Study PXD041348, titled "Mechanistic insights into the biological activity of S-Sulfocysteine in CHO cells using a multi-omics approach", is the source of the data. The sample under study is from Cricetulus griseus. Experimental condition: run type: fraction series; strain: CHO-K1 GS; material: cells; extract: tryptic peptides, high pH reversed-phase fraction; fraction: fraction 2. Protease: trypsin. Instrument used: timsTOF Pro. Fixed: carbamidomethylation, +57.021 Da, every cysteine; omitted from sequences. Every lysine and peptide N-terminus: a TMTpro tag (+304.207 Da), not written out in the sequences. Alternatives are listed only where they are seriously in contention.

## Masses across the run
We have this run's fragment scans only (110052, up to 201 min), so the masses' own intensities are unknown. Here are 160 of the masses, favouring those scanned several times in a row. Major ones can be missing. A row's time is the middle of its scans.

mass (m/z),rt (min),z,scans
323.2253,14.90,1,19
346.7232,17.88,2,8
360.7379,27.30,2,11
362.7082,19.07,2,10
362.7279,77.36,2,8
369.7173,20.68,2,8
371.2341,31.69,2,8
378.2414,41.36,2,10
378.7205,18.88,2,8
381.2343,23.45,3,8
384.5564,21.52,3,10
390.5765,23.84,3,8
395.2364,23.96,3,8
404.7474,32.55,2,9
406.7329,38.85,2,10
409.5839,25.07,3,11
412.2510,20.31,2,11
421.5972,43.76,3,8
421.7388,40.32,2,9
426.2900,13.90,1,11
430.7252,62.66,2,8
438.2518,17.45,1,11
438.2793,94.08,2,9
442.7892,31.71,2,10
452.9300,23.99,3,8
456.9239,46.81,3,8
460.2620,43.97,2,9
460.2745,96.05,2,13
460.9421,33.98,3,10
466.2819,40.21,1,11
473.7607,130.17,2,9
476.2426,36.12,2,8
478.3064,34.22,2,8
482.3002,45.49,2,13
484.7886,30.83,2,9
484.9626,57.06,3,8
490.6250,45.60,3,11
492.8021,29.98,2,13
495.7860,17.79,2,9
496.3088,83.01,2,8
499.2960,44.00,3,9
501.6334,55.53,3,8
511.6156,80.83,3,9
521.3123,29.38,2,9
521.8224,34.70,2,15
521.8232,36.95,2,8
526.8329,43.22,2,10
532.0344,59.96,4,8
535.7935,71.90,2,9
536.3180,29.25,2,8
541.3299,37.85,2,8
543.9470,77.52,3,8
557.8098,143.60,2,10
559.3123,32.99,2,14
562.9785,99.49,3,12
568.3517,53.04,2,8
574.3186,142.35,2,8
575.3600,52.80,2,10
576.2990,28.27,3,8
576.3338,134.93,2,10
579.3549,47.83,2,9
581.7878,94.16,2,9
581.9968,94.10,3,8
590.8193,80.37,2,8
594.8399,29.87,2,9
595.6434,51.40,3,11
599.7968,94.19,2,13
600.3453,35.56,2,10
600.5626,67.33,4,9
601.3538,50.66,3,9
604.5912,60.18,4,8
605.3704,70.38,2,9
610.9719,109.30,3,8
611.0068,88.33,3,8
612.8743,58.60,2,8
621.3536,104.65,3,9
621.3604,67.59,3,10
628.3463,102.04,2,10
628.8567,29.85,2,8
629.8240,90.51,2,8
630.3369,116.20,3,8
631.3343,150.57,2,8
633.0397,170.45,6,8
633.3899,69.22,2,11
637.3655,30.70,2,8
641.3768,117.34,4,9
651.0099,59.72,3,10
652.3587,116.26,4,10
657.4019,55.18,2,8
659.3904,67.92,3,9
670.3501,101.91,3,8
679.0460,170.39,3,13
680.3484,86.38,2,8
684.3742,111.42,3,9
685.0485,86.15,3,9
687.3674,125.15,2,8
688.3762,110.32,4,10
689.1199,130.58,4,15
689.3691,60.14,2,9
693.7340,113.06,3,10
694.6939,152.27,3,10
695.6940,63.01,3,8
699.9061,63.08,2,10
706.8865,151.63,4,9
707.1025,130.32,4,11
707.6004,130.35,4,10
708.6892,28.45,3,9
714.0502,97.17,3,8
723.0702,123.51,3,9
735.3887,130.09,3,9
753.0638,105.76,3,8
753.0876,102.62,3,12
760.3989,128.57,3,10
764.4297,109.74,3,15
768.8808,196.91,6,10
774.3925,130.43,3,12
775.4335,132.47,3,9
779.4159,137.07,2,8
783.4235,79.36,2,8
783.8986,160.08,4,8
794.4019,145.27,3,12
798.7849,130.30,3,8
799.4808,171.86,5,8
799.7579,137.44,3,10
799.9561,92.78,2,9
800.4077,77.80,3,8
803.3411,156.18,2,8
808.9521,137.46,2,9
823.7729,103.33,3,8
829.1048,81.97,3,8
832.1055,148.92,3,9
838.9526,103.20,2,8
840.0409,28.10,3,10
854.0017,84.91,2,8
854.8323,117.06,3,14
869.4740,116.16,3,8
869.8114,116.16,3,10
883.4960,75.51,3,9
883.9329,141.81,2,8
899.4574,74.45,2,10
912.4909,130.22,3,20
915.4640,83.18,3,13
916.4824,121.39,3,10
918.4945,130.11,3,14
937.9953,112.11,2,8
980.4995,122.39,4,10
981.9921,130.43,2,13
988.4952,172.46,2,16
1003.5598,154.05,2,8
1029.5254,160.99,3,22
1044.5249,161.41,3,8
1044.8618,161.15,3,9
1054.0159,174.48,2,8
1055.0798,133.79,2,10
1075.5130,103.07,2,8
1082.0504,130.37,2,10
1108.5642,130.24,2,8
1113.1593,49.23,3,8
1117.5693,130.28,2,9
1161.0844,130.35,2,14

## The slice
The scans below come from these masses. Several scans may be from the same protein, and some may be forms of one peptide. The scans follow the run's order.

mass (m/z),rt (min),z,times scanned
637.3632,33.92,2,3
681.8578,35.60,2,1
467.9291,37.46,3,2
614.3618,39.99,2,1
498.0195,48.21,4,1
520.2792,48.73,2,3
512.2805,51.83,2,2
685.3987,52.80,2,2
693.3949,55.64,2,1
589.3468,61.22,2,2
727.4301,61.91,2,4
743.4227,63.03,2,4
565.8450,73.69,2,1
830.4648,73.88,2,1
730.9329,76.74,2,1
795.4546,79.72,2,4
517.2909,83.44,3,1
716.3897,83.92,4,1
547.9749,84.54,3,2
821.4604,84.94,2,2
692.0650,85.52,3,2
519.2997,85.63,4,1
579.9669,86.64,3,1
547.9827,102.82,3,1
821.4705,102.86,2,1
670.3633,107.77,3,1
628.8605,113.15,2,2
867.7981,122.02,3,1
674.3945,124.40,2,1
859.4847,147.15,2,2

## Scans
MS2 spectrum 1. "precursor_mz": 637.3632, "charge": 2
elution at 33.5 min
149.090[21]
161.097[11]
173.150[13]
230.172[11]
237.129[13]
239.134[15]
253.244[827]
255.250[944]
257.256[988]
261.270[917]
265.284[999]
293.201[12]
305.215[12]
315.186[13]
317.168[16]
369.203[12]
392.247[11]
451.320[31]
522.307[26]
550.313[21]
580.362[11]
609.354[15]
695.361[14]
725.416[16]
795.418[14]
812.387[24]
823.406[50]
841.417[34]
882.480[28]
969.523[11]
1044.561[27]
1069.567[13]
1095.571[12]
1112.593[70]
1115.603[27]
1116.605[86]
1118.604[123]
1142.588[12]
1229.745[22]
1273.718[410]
Peptide candidates:
1. SGTSGEK	0.90
From: Kinesin-like protein KIF13B isoform X4 (Kif13b, A0A9J7EY05)
Fragment matches:
ion	m/z
y1	451.320
y2	580.362
y6	882.480
b1	392.247
b3	550.313
b6	823.406
a6	795.418
precursor	1273.718
cleaved tag	305.215

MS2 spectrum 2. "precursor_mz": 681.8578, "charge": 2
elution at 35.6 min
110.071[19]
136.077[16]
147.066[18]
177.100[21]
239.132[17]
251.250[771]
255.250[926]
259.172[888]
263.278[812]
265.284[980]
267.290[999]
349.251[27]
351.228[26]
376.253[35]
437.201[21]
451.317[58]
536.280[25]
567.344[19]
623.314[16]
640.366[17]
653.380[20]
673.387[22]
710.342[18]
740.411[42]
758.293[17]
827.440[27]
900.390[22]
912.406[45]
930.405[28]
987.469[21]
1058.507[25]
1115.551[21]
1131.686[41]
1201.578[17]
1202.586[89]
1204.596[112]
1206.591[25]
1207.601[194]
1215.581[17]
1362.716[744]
Peptide candidates:
1. ACSSSDK	0.90
From: E3 ubiquitin-protein ligase listerin (Ltn1, A0A8C2MX58)
Fragment matches:
ion	m/z
y1	451.317
y3	653.380
y4	740.411
y5	827.440
y6	987.469
b1	376.253
b2	536.280
b3	623.314
b4	710.342
b6	912.406
precursor	1362.716

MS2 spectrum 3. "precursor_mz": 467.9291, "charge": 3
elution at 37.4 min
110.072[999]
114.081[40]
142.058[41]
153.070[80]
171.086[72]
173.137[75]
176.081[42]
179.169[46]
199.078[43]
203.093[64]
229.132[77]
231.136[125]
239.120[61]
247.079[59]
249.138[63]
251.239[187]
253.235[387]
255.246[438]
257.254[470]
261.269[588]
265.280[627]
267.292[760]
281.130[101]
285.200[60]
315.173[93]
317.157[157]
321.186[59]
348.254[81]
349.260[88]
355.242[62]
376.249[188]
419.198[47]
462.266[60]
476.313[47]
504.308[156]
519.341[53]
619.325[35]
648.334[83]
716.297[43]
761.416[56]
Peptide candidates: unassigned

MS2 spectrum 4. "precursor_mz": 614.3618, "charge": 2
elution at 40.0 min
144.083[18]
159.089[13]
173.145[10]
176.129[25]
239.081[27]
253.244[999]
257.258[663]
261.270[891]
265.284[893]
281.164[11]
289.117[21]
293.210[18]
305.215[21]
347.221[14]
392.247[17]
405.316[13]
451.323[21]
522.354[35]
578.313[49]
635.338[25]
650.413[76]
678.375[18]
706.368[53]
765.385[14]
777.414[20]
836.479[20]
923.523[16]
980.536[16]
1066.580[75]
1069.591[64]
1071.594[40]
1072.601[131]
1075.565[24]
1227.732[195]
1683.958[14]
Peptide candidates:
1. SADGAAK	0.70
From: High mobility group nucleosomal binding domain 1 (LOC100754560, A0A8C2LL87), if the peptide is right
Fragment matches:
ion	m/z
y1	451.323
y2	522.354
y4	650.413
y6	836.479
b1	392.247
b3	578.313
b4	635.338
b5	706.368
b6	777.414
a5	678.375
cleaved tag	305.215

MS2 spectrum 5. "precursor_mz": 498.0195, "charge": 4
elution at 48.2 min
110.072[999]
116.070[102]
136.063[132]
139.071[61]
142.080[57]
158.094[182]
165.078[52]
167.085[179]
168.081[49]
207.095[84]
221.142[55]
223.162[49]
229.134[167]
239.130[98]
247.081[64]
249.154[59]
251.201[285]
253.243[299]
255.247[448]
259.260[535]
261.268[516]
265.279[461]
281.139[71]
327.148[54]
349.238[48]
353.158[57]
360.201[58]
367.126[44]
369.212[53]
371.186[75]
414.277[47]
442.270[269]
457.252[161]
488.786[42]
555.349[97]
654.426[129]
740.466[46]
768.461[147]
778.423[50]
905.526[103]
Peptide candidates:
1. HIVNHAVVNEDPNAR	0.99
From: Kinesin-like protein KIF13B isoform X4 (Kif13b, A0A9J7EY05)
Fragment matches:
ion	m/z
y3	360.201
y4	457.252
y4(2+)	229.134
b1	442.270
b2	555.349
b3	654.426
b4	768.461
b5	905.526
b6(2+)	488.786
y1-NH3	158.094
a1	414.277
imm(H)	110.072

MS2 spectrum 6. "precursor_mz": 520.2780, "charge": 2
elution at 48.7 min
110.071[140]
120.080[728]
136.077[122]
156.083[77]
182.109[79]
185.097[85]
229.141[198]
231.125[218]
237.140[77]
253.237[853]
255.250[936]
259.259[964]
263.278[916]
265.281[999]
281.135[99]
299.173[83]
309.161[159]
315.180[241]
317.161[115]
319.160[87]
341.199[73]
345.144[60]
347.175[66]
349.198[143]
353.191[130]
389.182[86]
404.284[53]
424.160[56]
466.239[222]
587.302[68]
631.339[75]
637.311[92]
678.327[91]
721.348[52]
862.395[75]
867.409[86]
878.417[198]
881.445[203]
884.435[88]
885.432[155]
Peptide candidates:
1. GPDGFSR	0.90
From: Gem-associated protein 7 (Gemin7, A0A9J7H8K0)
Fragment matches:
ion	m/z
y4	466.239
y6	678.327
b4	631.339
imm(F)	120.080

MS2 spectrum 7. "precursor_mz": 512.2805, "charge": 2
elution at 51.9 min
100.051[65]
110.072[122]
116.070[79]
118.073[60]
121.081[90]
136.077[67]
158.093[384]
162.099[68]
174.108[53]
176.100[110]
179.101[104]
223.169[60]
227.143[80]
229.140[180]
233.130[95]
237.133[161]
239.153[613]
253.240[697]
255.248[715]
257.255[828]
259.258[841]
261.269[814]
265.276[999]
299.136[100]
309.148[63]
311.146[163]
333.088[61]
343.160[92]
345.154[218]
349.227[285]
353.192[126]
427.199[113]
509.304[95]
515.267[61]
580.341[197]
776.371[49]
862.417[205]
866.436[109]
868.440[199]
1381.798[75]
Peptide candidates:
1. GFAPDGR	0.85
From: Gem-associated protein 7 (Gemin7, A0A9J7H8K0)
Fragment matches:
ion	m/z
y5	515.267
b2	509.304
b3	580.341
y1-NH3	158.093
y4-NH3	427.199

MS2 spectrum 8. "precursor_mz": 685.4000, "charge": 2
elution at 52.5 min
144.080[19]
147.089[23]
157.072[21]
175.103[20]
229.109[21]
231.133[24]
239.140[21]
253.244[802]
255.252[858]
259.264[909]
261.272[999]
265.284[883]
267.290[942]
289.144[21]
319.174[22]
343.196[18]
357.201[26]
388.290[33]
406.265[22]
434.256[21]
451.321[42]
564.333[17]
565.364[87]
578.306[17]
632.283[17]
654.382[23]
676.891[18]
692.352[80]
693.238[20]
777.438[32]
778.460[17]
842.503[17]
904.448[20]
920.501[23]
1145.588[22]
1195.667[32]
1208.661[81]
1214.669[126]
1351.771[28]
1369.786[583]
Peptide candidates:
1. EGSNINK	0.90
From: Kinesin-like protein KIF13B isoform X4 (Kif13b, A0A9J7EY05)
Fragment matches:
ion	m/z
y1	451.321
y2	565.364
b1	434.256
b3	578.306
b4	692.352
a1	406.265
precursor-NH3(2+)	676.891
precursor	1369.786

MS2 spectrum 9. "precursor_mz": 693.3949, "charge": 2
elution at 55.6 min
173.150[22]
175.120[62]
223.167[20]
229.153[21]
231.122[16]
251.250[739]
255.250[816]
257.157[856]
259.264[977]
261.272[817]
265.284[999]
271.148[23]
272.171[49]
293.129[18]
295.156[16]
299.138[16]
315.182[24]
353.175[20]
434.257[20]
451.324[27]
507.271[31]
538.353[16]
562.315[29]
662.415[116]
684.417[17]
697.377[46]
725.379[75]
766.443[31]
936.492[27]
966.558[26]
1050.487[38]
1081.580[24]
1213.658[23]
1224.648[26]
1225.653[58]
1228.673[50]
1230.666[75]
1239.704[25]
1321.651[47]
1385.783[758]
Peptide candidates:
1. DSLGGNSK	0.90
From: Kinesin-like protein KIF13B isoform X4 (Kif13b, A0A9J7EY05)
Fragment matches:
ion	m/z
y1	451.324
y2	538.353
y5	766.443
y7	966.558
b2	507.271

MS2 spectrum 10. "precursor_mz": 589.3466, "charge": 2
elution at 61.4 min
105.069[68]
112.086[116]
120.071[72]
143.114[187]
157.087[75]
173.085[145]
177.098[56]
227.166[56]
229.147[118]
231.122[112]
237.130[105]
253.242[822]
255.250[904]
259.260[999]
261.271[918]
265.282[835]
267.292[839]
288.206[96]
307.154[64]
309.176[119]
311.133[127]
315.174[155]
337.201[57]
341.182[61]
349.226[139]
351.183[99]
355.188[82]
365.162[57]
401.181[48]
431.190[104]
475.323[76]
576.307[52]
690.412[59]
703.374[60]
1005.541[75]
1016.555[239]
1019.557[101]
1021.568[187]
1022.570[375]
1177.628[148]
Peptide candidates:
1. GISQAEIR	0.90
From: General transcription factor III C 1 (Gtf3c1, A0A8C2LGB1)
Fragment matches:
ion	m/z
y2	288.206
y6	703.374
b2	475.323
b4	690.412
imm(R-NH3)	112.086

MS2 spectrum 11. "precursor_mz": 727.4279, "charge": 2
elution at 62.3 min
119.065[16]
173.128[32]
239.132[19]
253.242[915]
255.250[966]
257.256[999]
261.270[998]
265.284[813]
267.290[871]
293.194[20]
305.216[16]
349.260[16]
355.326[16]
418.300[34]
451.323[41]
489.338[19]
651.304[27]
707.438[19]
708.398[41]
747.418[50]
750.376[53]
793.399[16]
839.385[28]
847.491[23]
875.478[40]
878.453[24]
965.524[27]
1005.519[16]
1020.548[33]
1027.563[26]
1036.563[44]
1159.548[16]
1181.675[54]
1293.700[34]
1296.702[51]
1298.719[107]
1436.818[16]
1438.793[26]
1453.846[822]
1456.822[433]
Peptide candidates:
1. LAEEQQK	0.90
From: Nucleolar transcription factor 1 (UBF1, Q60459)
Fragment matches:
ion	m/z
y1	451.323
y3	707.438
y5	965.524
y6	1036.563
b1	418.300
b2	489.338
b4	747.418
b5	875.478
a5	847.491
precursor	1453.846
cleaved tag	305.216

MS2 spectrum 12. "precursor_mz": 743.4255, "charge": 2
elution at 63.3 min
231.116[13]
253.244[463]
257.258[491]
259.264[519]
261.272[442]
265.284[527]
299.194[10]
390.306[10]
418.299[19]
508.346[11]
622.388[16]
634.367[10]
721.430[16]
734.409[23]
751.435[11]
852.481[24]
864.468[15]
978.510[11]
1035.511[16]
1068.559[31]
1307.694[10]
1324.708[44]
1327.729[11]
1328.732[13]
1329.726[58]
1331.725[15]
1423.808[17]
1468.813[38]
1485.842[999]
Peptide candidates:
1. LSETENGK	0.90
From: D-aminoacyl-tRNA deacylase (H671_5g14916, A0A061I3B6)
Fragment matches:
ion	m/z
y2	508.346
y3	622.388
y4	751.435
y5	852.481
y7	1068.559
b1	418.299
b3	634.367
b5	864.468
b6	978.510
b7	1035.511
a1	390.306
precursor-H2O(2+)	734.409
precursor	1485.842

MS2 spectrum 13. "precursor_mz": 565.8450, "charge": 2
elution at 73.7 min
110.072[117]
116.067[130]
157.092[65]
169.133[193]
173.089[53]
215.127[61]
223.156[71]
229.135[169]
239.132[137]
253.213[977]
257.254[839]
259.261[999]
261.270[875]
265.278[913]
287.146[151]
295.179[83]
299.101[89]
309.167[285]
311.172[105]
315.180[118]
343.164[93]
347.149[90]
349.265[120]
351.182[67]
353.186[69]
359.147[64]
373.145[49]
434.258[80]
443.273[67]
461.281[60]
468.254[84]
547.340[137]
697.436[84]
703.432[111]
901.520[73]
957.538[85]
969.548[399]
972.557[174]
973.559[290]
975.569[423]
Peptide candidates:
1. ELVGPVGR	0.90
From: Very long-chain specific acyl-CoA dehydrogenase, mitochondrial (Acadvl, G3GYA2)
Fragment matches:
ion	m/z
y7	697.436
b1	434.258
b2	547.340
b4	703.432
y5-NH3	468.254

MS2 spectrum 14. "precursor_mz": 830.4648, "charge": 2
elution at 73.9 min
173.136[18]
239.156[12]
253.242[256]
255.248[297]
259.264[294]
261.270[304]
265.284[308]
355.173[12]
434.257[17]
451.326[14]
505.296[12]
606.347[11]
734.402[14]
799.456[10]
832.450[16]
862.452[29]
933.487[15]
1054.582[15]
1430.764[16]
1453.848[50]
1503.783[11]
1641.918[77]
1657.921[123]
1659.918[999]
Peptide candidates:
1. EATQQAFEK	0.90
From: E3 ubiquitin-protein ligase listerin (Ltn1, A0A8C2MX58)
Fragment matches:
ion	m/z
y1	451.326
y6	1054.582
b1	434.257
b2	505.296
b3	606.347
b4	734.402
b5	862.452
b6	933.487
precursor	1659.918

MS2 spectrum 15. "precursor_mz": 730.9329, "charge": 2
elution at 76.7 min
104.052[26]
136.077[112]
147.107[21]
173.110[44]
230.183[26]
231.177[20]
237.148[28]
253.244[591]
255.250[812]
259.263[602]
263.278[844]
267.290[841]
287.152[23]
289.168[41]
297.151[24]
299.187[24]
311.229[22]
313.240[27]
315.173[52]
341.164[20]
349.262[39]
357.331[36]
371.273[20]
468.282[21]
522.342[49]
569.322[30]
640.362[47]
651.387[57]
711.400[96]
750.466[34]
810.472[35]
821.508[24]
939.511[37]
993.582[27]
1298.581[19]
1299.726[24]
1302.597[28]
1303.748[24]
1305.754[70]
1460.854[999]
Peptide candidates:
1. YTAAVEAK	0.80
From: Prohibitin (Phb2, A0A8C2QFN4), if the peptide is right
Fragment matches:
ion	m/z
y3	651.387
y4	750.466
y5	821.508
y7	993.582
b1	468.282
b2	569.322
b3	640.362
b4	711.400
b5	810.472
b6	939.511
precursor	1460.854
imm(Y)	136.077

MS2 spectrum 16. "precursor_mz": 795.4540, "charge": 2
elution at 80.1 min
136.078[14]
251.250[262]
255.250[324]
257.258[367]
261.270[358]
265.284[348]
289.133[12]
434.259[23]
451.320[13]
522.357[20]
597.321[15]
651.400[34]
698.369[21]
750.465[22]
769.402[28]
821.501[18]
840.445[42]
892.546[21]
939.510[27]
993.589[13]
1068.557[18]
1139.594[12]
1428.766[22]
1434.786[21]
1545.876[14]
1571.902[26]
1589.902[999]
Peptide candidates:
1. EYTAAVEAK	0.90
From: Prohibitin (Phb2, A0A8C2QFN4)
Fragment matches:
ion	m/z
y1	451.320
y2	522.357
y3	651.400
y4	750.465
y5	821.501
y6	892.546
y7	993.589
b1	434.259
b2	597.321
b3	698.369
b4	769.402
b5	840.445
b6	939.510
b7	1068.557
b8	1139.594
precursor	1589.902
imm(Y)	136.078

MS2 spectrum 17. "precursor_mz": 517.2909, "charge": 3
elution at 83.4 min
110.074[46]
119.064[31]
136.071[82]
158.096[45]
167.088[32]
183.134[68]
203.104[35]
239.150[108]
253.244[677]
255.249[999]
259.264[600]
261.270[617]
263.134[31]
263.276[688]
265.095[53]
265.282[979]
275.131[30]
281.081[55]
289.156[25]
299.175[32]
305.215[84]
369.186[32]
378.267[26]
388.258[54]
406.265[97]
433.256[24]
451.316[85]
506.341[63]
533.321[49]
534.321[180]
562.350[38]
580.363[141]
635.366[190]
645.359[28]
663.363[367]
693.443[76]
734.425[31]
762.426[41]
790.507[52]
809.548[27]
Peptide candidates: unidentified

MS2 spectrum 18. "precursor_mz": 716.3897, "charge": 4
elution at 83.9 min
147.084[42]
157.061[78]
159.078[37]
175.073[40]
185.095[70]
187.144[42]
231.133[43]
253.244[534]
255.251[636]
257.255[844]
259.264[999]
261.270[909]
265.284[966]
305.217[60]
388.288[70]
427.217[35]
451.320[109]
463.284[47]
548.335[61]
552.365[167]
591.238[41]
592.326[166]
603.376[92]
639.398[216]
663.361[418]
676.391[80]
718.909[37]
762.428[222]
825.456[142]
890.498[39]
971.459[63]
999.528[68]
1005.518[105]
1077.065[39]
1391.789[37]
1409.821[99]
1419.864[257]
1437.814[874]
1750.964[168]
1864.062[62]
Peptide candidates:
1. ASEAVQDKPDTLSSDASTK	0.99
From: Very long-chain specific acyl-CoA dehydrogenase, mitochondrial (Acadvl, G3GYA2)
Fragment matches:
ion	m/z
y1	451.320
y2	552.365
y3	639.398
y5	825.456
y7	999.528
b2	463.284
b3	592.326
b4	663.361
b5	762.428
b6	890.498
b7	1005.518
b8	1437.814
b11	1750.964
b12	1864.062
b15(2+)	1077.065
a8	1409.821
int(PDTL)	427.217
int(QDK)	676.391
cleaved tag	305.217

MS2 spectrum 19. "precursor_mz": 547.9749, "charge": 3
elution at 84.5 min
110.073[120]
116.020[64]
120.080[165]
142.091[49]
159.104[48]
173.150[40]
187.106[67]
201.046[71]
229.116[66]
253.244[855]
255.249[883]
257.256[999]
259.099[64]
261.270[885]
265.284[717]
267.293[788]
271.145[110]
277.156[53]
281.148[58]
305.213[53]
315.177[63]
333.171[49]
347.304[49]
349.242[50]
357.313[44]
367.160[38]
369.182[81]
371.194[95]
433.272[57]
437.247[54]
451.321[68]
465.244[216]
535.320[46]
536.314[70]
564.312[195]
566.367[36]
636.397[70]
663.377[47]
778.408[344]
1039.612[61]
Peptide candidates:
1. CVVDVEANK	0.90
From: Kinesin-like protein KIF13B isoform X4 (Kif13b, A0A9J7EY05)
Fragment matches:
ion	m/z
y1	451.321
y3	636.397
b1	465.244
b2	564.312
b3	663.377
b4	778.408
a1	437.247
a2	536.314
cleaved tag	305.213

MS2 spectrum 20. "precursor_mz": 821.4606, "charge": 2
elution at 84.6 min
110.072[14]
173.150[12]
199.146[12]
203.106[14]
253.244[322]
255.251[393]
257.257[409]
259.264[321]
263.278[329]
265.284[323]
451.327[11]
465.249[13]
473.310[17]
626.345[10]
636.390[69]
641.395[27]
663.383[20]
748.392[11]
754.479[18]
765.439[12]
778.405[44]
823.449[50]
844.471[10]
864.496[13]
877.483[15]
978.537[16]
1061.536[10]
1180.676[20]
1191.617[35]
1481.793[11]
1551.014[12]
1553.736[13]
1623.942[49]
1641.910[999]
The same neutral mass as scan 19, in a different charge state and at about the same time. Shared peaks include that scan's b1, b3, b4, y1 and y3.
Peptide candidates:
1. CVVDVEANK	0.90
From: Kinesin-like protein KIF13B isoform X4 (Kif13b, A0A9J7EY05)
Fragment matches:
ion	m/z
y1	451.327
y3	636.390
y4	765.439
y5	864.496
b1	465.249
b3	663.383
b4	778.405
b5	877.483
b8	1191.617
precursor	1641.910

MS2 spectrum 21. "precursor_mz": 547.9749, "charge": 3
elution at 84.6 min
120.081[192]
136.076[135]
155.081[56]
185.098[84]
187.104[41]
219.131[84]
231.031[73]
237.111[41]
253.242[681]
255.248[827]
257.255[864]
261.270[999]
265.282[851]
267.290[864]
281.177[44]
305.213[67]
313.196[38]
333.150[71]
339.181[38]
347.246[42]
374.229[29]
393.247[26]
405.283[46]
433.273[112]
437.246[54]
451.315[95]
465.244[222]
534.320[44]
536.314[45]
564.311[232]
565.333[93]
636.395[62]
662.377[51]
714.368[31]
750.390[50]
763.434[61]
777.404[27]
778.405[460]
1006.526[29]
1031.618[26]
The same precursor as scan 19 and at about the same time. Recurring here: scan 19's b1, b2, b4, y1 and y3.
Peptide candidates:
1. CVVDVEANK	0.98
From: Kinesin-like protein KIF13B isoform X4 (Kif13b, A0A9J7EY05)
Fragment matches:
ion	m/z
y1	451.315
y3	636.395
b1	465.244
b2	564.311
b4	778.405
b6	1006.526
a1	437.246
a2	536.314
cleaved tag	305.213

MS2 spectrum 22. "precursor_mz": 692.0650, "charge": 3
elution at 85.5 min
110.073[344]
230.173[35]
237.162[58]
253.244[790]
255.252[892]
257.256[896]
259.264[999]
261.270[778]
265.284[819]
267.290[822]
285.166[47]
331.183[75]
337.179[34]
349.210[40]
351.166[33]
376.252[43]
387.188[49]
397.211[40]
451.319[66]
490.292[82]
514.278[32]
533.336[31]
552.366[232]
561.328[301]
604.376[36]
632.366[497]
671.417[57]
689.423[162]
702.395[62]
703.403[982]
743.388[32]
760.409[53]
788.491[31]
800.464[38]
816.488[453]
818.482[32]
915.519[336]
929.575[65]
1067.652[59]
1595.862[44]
Peptide candidates:
1. AGGAAAIITEPEHTK	0.99
From: Protein RCC2 (Rcc2, A0A3L7I8Y1)
Fragment matches:
ion	m/z
y1	451.319
y2	552.366
y3	689.423
y5	915.519
b1	376.252
b3	490.292
b4	561.328
b5	632.366
b6	703.403
b7	816.488
b8	929.575
y3-H2O	671.417
y4-H2O	800.464
a4	533.336
a5	604.376
a7	788.491
imm(H)	110.073

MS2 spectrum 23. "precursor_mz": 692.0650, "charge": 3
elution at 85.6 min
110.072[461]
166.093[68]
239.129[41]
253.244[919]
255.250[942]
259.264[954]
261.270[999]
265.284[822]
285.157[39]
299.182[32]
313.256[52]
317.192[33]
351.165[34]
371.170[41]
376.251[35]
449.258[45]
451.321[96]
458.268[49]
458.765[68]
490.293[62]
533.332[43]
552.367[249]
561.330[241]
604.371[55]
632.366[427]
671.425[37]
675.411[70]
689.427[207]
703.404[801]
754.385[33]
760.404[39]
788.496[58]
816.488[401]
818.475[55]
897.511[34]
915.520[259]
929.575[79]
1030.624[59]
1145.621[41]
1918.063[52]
Same precursor as scan 22 and at about the same time. The peaks in common include that scan's b5, b6, b7, b8, y1, y2, y3 and y5.
Peptide candidates:
1. AGGAAAIITEPEHTK	0.99
From: Protein RCC2 (Rcc2, A0A3L7I8Y1)
Fragment matches:
ion	m/z
y1	451.321
y2	552.367
y3	689.427
y4	818.475
y5	915.520
y5(2+)	458.268
y7	1145.621
b1	376.251
b3	490.293
b4	561.330
b5	632.366
b6	703.404
b7	816.488
b8	929.575
b9	1030.624
y5-H2O	897.511
y5-H2O(2+)	449.258
a4	533.332
a5	604.371
a6	675.411
a7	788.496
imm(H)	110.072

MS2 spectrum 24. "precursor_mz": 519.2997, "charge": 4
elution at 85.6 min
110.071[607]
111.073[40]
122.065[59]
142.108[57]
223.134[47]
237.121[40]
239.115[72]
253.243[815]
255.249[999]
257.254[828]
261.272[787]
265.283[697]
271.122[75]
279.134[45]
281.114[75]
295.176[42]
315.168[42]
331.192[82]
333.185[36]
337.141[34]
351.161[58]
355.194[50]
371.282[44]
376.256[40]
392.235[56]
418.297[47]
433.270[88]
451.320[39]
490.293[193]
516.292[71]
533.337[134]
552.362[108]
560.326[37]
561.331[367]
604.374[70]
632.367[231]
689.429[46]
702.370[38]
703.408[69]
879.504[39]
The same neutral mass as scan 22, in a different charge state and at about the same time. Recurring here: that scan's b1, b3, b4, b5, b6, y1, y2 and y3.
Peptide candidates:
1. AGGAAAIITEPEHTK	0.99
From: Protein RCC2 (Rcc2, A0A3L7I8Y1)
Fragment matches:
ion	m/z
y1	451.320
y2	552.362
y3	689.429
b1	376.256
b2	433.270
b3	490.293
b4	561.331
b5	632.367
b6	703.408
a4	533.337
a5	604.374
imm(H)	110.071
imm(H) M+1	111.073

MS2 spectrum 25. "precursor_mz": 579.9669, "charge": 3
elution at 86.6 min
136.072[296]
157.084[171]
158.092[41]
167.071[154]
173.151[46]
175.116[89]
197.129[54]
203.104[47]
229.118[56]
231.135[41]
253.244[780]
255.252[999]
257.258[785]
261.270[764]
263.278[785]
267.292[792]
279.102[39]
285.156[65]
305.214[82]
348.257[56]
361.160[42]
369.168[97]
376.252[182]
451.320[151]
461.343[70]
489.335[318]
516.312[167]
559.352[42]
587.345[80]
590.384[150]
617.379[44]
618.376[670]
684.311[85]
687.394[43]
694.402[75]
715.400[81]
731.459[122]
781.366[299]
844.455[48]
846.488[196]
Peptide candidates:
1. PNAQELPSMYQR	0.90
From: Prohibitin (Phb2, A0A8C2QFN4)
Fragment matches:
ion	m/z
y1	175.116
y5	684.311
y6	781.366
b2	516.312
b3	587.345
b4	715.400
b5	844.455
y1-NH3	158.092
a3	559.352
cleaved tag	305.214

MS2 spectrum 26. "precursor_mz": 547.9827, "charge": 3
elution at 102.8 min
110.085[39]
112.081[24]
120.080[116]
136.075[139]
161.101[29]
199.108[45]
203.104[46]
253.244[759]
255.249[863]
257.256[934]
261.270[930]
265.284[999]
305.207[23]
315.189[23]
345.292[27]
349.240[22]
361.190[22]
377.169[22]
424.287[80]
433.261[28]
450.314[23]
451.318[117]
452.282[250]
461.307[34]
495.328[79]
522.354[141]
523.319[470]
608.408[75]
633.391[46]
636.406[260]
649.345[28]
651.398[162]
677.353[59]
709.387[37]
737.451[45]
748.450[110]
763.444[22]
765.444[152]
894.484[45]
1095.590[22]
Peptide candidates:
1. FAIEEPEAK	0.99
From: E3 ubiquitin-protein ligase listerin (Ltn1, A0A8C2MX58)
Fragment matches:
ion	m/z
y1	451.318
y2	522.354
y3	651.398
y4	748.450
b1	452.282
b2	523.319
b3	636.406
b4	765.444
b5	894.484
y3-H2O	633.391
a1	424.287
a2	495.328
a3	608.408
a4	737.451
imm(F)	120.080

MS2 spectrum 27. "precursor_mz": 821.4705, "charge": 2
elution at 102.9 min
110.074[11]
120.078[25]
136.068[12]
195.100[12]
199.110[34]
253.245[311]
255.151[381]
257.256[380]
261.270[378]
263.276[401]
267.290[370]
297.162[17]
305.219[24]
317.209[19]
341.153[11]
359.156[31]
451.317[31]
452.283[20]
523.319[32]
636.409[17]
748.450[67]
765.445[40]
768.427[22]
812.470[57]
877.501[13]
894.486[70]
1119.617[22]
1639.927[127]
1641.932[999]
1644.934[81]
The same neutral mass as scan 26, at another charge and at about the same time. Shared peaks include that scan's b1, b2, b3, b4, b5, y1 and y4.
Peptide candidates:
1. FAIEEPEAK	0.90
From: E3 ubiquitin-protein ligase listerin (Ltn1, A0A8C2MX58)
Fragment matches:
ion	m/z
y1	451.317
y4	748.450
y5	877.501
y7	1119.617
b1	452.283
b2	523.319
b3	636.409
b4	765.445
b5	894.486
precursor-H2O(2+)	812.470
precursor	1641.932
imm(F)	120.078

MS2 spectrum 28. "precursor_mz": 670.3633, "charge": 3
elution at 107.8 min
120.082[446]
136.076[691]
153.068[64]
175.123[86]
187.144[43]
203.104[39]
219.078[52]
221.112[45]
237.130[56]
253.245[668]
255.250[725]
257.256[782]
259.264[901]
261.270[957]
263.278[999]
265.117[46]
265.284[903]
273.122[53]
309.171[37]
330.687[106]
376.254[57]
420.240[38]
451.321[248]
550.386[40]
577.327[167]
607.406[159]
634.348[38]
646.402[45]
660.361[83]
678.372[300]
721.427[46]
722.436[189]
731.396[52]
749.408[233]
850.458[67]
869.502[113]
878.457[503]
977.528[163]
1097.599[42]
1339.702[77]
Peptide candidates:
1. ASNTAEVYFDGVK	0.99
From: Very long-chain specific acyl-CoA dehydrogenase, mitochondrial (Acadvl, G3GYA2)
Fragment matches:
ion	m/z
y1	451.321
y2	550.386
y3	607.406
y4	722.436
y5	869.502
b1	376.254
b3	577.327
b4	678.372
b5	749.408
b6	878.457
b7	977.528
b4-H2O	660.361
b5-H2O	731.396
a6	850.458
imm(F)	120.082
imm(Y)	136.076

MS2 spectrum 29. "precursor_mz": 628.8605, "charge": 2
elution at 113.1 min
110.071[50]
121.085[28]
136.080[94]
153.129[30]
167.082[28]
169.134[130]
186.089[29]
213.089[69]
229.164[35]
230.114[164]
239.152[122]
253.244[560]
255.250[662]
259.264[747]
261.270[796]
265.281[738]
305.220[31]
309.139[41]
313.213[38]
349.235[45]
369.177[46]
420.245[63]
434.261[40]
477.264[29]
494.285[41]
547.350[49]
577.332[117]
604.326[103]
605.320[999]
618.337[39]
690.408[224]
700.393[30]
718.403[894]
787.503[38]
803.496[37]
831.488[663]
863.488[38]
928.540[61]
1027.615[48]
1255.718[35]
Peptide candidates:
1. DGQILPVPN	0.99
From: Protein RCC2 (Rcc2, A0A3L7I8Y1)
Fragment matches:
ion	m/z
y2	230.114
b1	420.245
b2	477.264
b3	605.320
b4	718.403
b5	831.488
b6	928.540
b7	1027.615
y2-NH3	213.089
b4-H2O	700.393
a3	577.332
a4	690.408
a5	803.496

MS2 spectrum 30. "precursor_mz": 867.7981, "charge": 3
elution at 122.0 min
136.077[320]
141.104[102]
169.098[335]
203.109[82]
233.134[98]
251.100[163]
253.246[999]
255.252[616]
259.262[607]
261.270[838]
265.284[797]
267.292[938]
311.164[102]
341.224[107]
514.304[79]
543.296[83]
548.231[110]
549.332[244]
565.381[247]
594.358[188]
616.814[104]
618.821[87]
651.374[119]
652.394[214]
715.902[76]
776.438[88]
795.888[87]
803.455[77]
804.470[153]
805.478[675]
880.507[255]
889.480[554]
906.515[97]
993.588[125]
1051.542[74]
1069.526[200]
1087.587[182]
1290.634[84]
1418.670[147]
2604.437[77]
Peptide candidates:
1. LMPENPTYGETAIEVSNK	0.90
From: E3 ubiquitin-protein ligase listerin (Ltn1, A0A8C2MX58)
Fragment matches:
ion	m/z
y3	652.394
y5	880.507
y6	993.588
b2	549.332
b5	889.480
b7	1087.587
b9-NH3	1290.634
int(PTYGE)	548.231
imm(Y)	136.077

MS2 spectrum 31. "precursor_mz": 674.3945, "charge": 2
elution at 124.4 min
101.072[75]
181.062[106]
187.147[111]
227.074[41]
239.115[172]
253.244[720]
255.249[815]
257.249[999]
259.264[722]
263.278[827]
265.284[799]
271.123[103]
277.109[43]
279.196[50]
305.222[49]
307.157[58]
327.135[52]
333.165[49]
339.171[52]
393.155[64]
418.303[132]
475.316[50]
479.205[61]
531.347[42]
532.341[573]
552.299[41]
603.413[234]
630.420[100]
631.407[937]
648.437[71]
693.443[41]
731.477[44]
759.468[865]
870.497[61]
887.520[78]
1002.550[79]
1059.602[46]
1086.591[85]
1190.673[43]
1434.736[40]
Peptide candidates:
1. IGGVQQDTIL	0.99
From: Prohibitin (Phb2, A0A8C2QFN4)
Fragment matches:
ion	m/z
b1	418.303
b2	475.316
b3	532.341
b4	631.407
b5	759.468
b6	887.520
b7	1002.550
b6-NH3	870.497
b8-NH3	1086.591
a4	603.413
imm(Q)	101.072

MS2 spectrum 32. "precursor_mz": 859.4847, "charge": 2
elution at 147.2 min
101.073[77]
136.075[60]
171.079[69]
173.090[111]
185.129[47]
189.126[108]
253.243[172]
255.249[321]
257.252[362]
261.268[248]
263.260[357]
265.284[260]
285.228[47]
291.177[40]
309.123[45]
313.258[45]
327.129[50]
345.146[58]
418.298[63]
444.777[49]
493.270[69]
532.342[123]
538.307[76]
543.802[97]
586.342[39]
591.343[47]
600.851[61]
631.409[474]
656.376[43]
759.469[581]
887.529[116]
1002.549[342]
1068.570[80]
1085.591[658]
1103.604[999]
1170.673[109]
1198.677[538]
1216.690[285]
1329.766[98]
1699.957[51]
Compared with scan 31, the neutral mass is about 370.18 Da heavier. The peaks in common include scan 31's b1, b3, b4, b5, b6 and b7.
Peptide candidates:
1. IGGVQQDTILAEGL	0.99
From: Prohibitin (Phb2, A0A8C2QFN4)
Fragment matches:
ion	m/z
y2	189.126
b1	418.298
b3	532.342
b4	631.409
b5	759.469
b6	887.529
b7	1002.549
b8	1103.604
b9	1216.690
b10	1329.766
b8-H2O	1085.591
b9-H2O	1198.677
int(LA)	185.129

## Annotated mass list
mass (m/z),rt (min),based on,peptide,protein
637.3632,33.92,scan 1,SGTSGEK,Kif13b
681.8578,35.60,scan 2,ACSSSDK,Ltn1
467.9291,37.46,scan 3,unknown,-
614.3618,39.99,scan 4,SADGAAK (uncertain),"High mobility group nucleosomal binding domain 1 (A0A8C2LL87), if the peptide is right"
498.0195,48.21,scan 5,HIVNHAVVNEDPNAR,Kif13b
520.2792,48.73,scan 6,GPDGFSR,Gemin7
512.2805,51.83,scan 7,GFAPDGR,Gemin7
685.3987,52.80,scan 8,EGSNINK,Kif13b
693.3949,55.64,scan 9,DSLGGNSK,Kif13b
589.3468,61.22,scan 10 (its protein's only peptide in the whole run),GISQAEIR,Gtf3c1 (rests on one peptide)
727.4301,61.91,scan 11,LAEEQQK,UBF1
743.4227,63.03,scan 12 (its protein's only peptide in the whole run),LSETENGK,D-aminoacyl-tRNA deacylase (A0A061I3B6) (rests on one peptide)
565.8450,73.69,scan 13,ELVGPVGR,Acadvl
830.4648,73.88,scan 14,EATQQAFEK,Ltn1
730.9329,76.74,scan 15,YTAAVEAK (uncertain),"Phb2, if the peptide is right"
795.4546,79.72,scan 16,EYTAAVEAK,Phb2
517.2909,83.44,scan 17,unknown,-
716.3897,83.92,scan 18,ASEAVQDKPDTLSSDASTK,Acadvl
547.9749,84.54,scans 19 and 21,CVVDVEANK,Kif13b
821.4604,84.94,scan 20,CVVDVEANK,Kif13b
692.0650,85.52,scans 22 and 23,AGGAAAIITEPEHTK,Rcc2
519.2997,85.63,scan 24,AGGAAAIITEPEHTK,Rcc2
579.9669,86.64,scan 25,PNAQELPSMYQR,Phb2
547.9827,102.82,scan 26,FAIEEPEAK,Ltn1
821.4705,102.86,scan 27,FAIEEPEAK,Ltn1
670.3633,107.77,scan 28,ASNTAEVYFDGVK,Acadvl
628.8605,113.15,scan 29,DGQILPVPN,Rcc2
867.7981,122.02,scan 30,LMPENPTYGETAIEVSNK,Ltn1
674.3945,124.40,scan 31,IGGVQQDTIL,Phb2
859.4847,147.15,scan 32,IGGVQQDTILAEGL,Phb2

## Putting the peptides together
- Scans 1, 5, 8, 9, 19, 20 and 21: 5 peptides of Kinesin-like protein KIF13B isoform X4 (Kif13b, A0A9J7EY05). These scans cover residues 26-34, 239-245, 272-278, 316-323 and 352-366 of its 1848 residues.
- Scans 2, 14, 26, 27 and 30: 4 peptides of E3 ubiquitin-protein ligase listerin (Ltn1, A0A8C2MX58). These scans cover residues 154-162, 575-583, 756-762 and 1551-1568 of its 1798 residues.
- Scans 6 and 7: 2 peptides of Gem-associated protein 7 (Gemin7, A0A9J7H8K0). These scans cover residues 123-136 of its 235 residues.
- Scans 13, 18 and 28: 3 peptides of Very long-chain specific acyl-CoA dehydrogenase, mitochondrial (Acadvl, G3GYA2). These scans cover residues 41-59, 101-108 and 301-313 of its 652 residues.
- Scans 16, 25, 31 and 32: 4 peptides of Prohibitin (Phb2, A0A8C2QFN4). These scans cover residues 55-68, 112-123 and 192-200 of its 298 residues. Scan 15 may belong here too.
- Scans 22, 23, 24 and 29: 2 peptides of Protein RCC2 (Rcc2, A0A3L7I8Y1). These scans cover residues 76-90 and 319-327 of its 520 residues.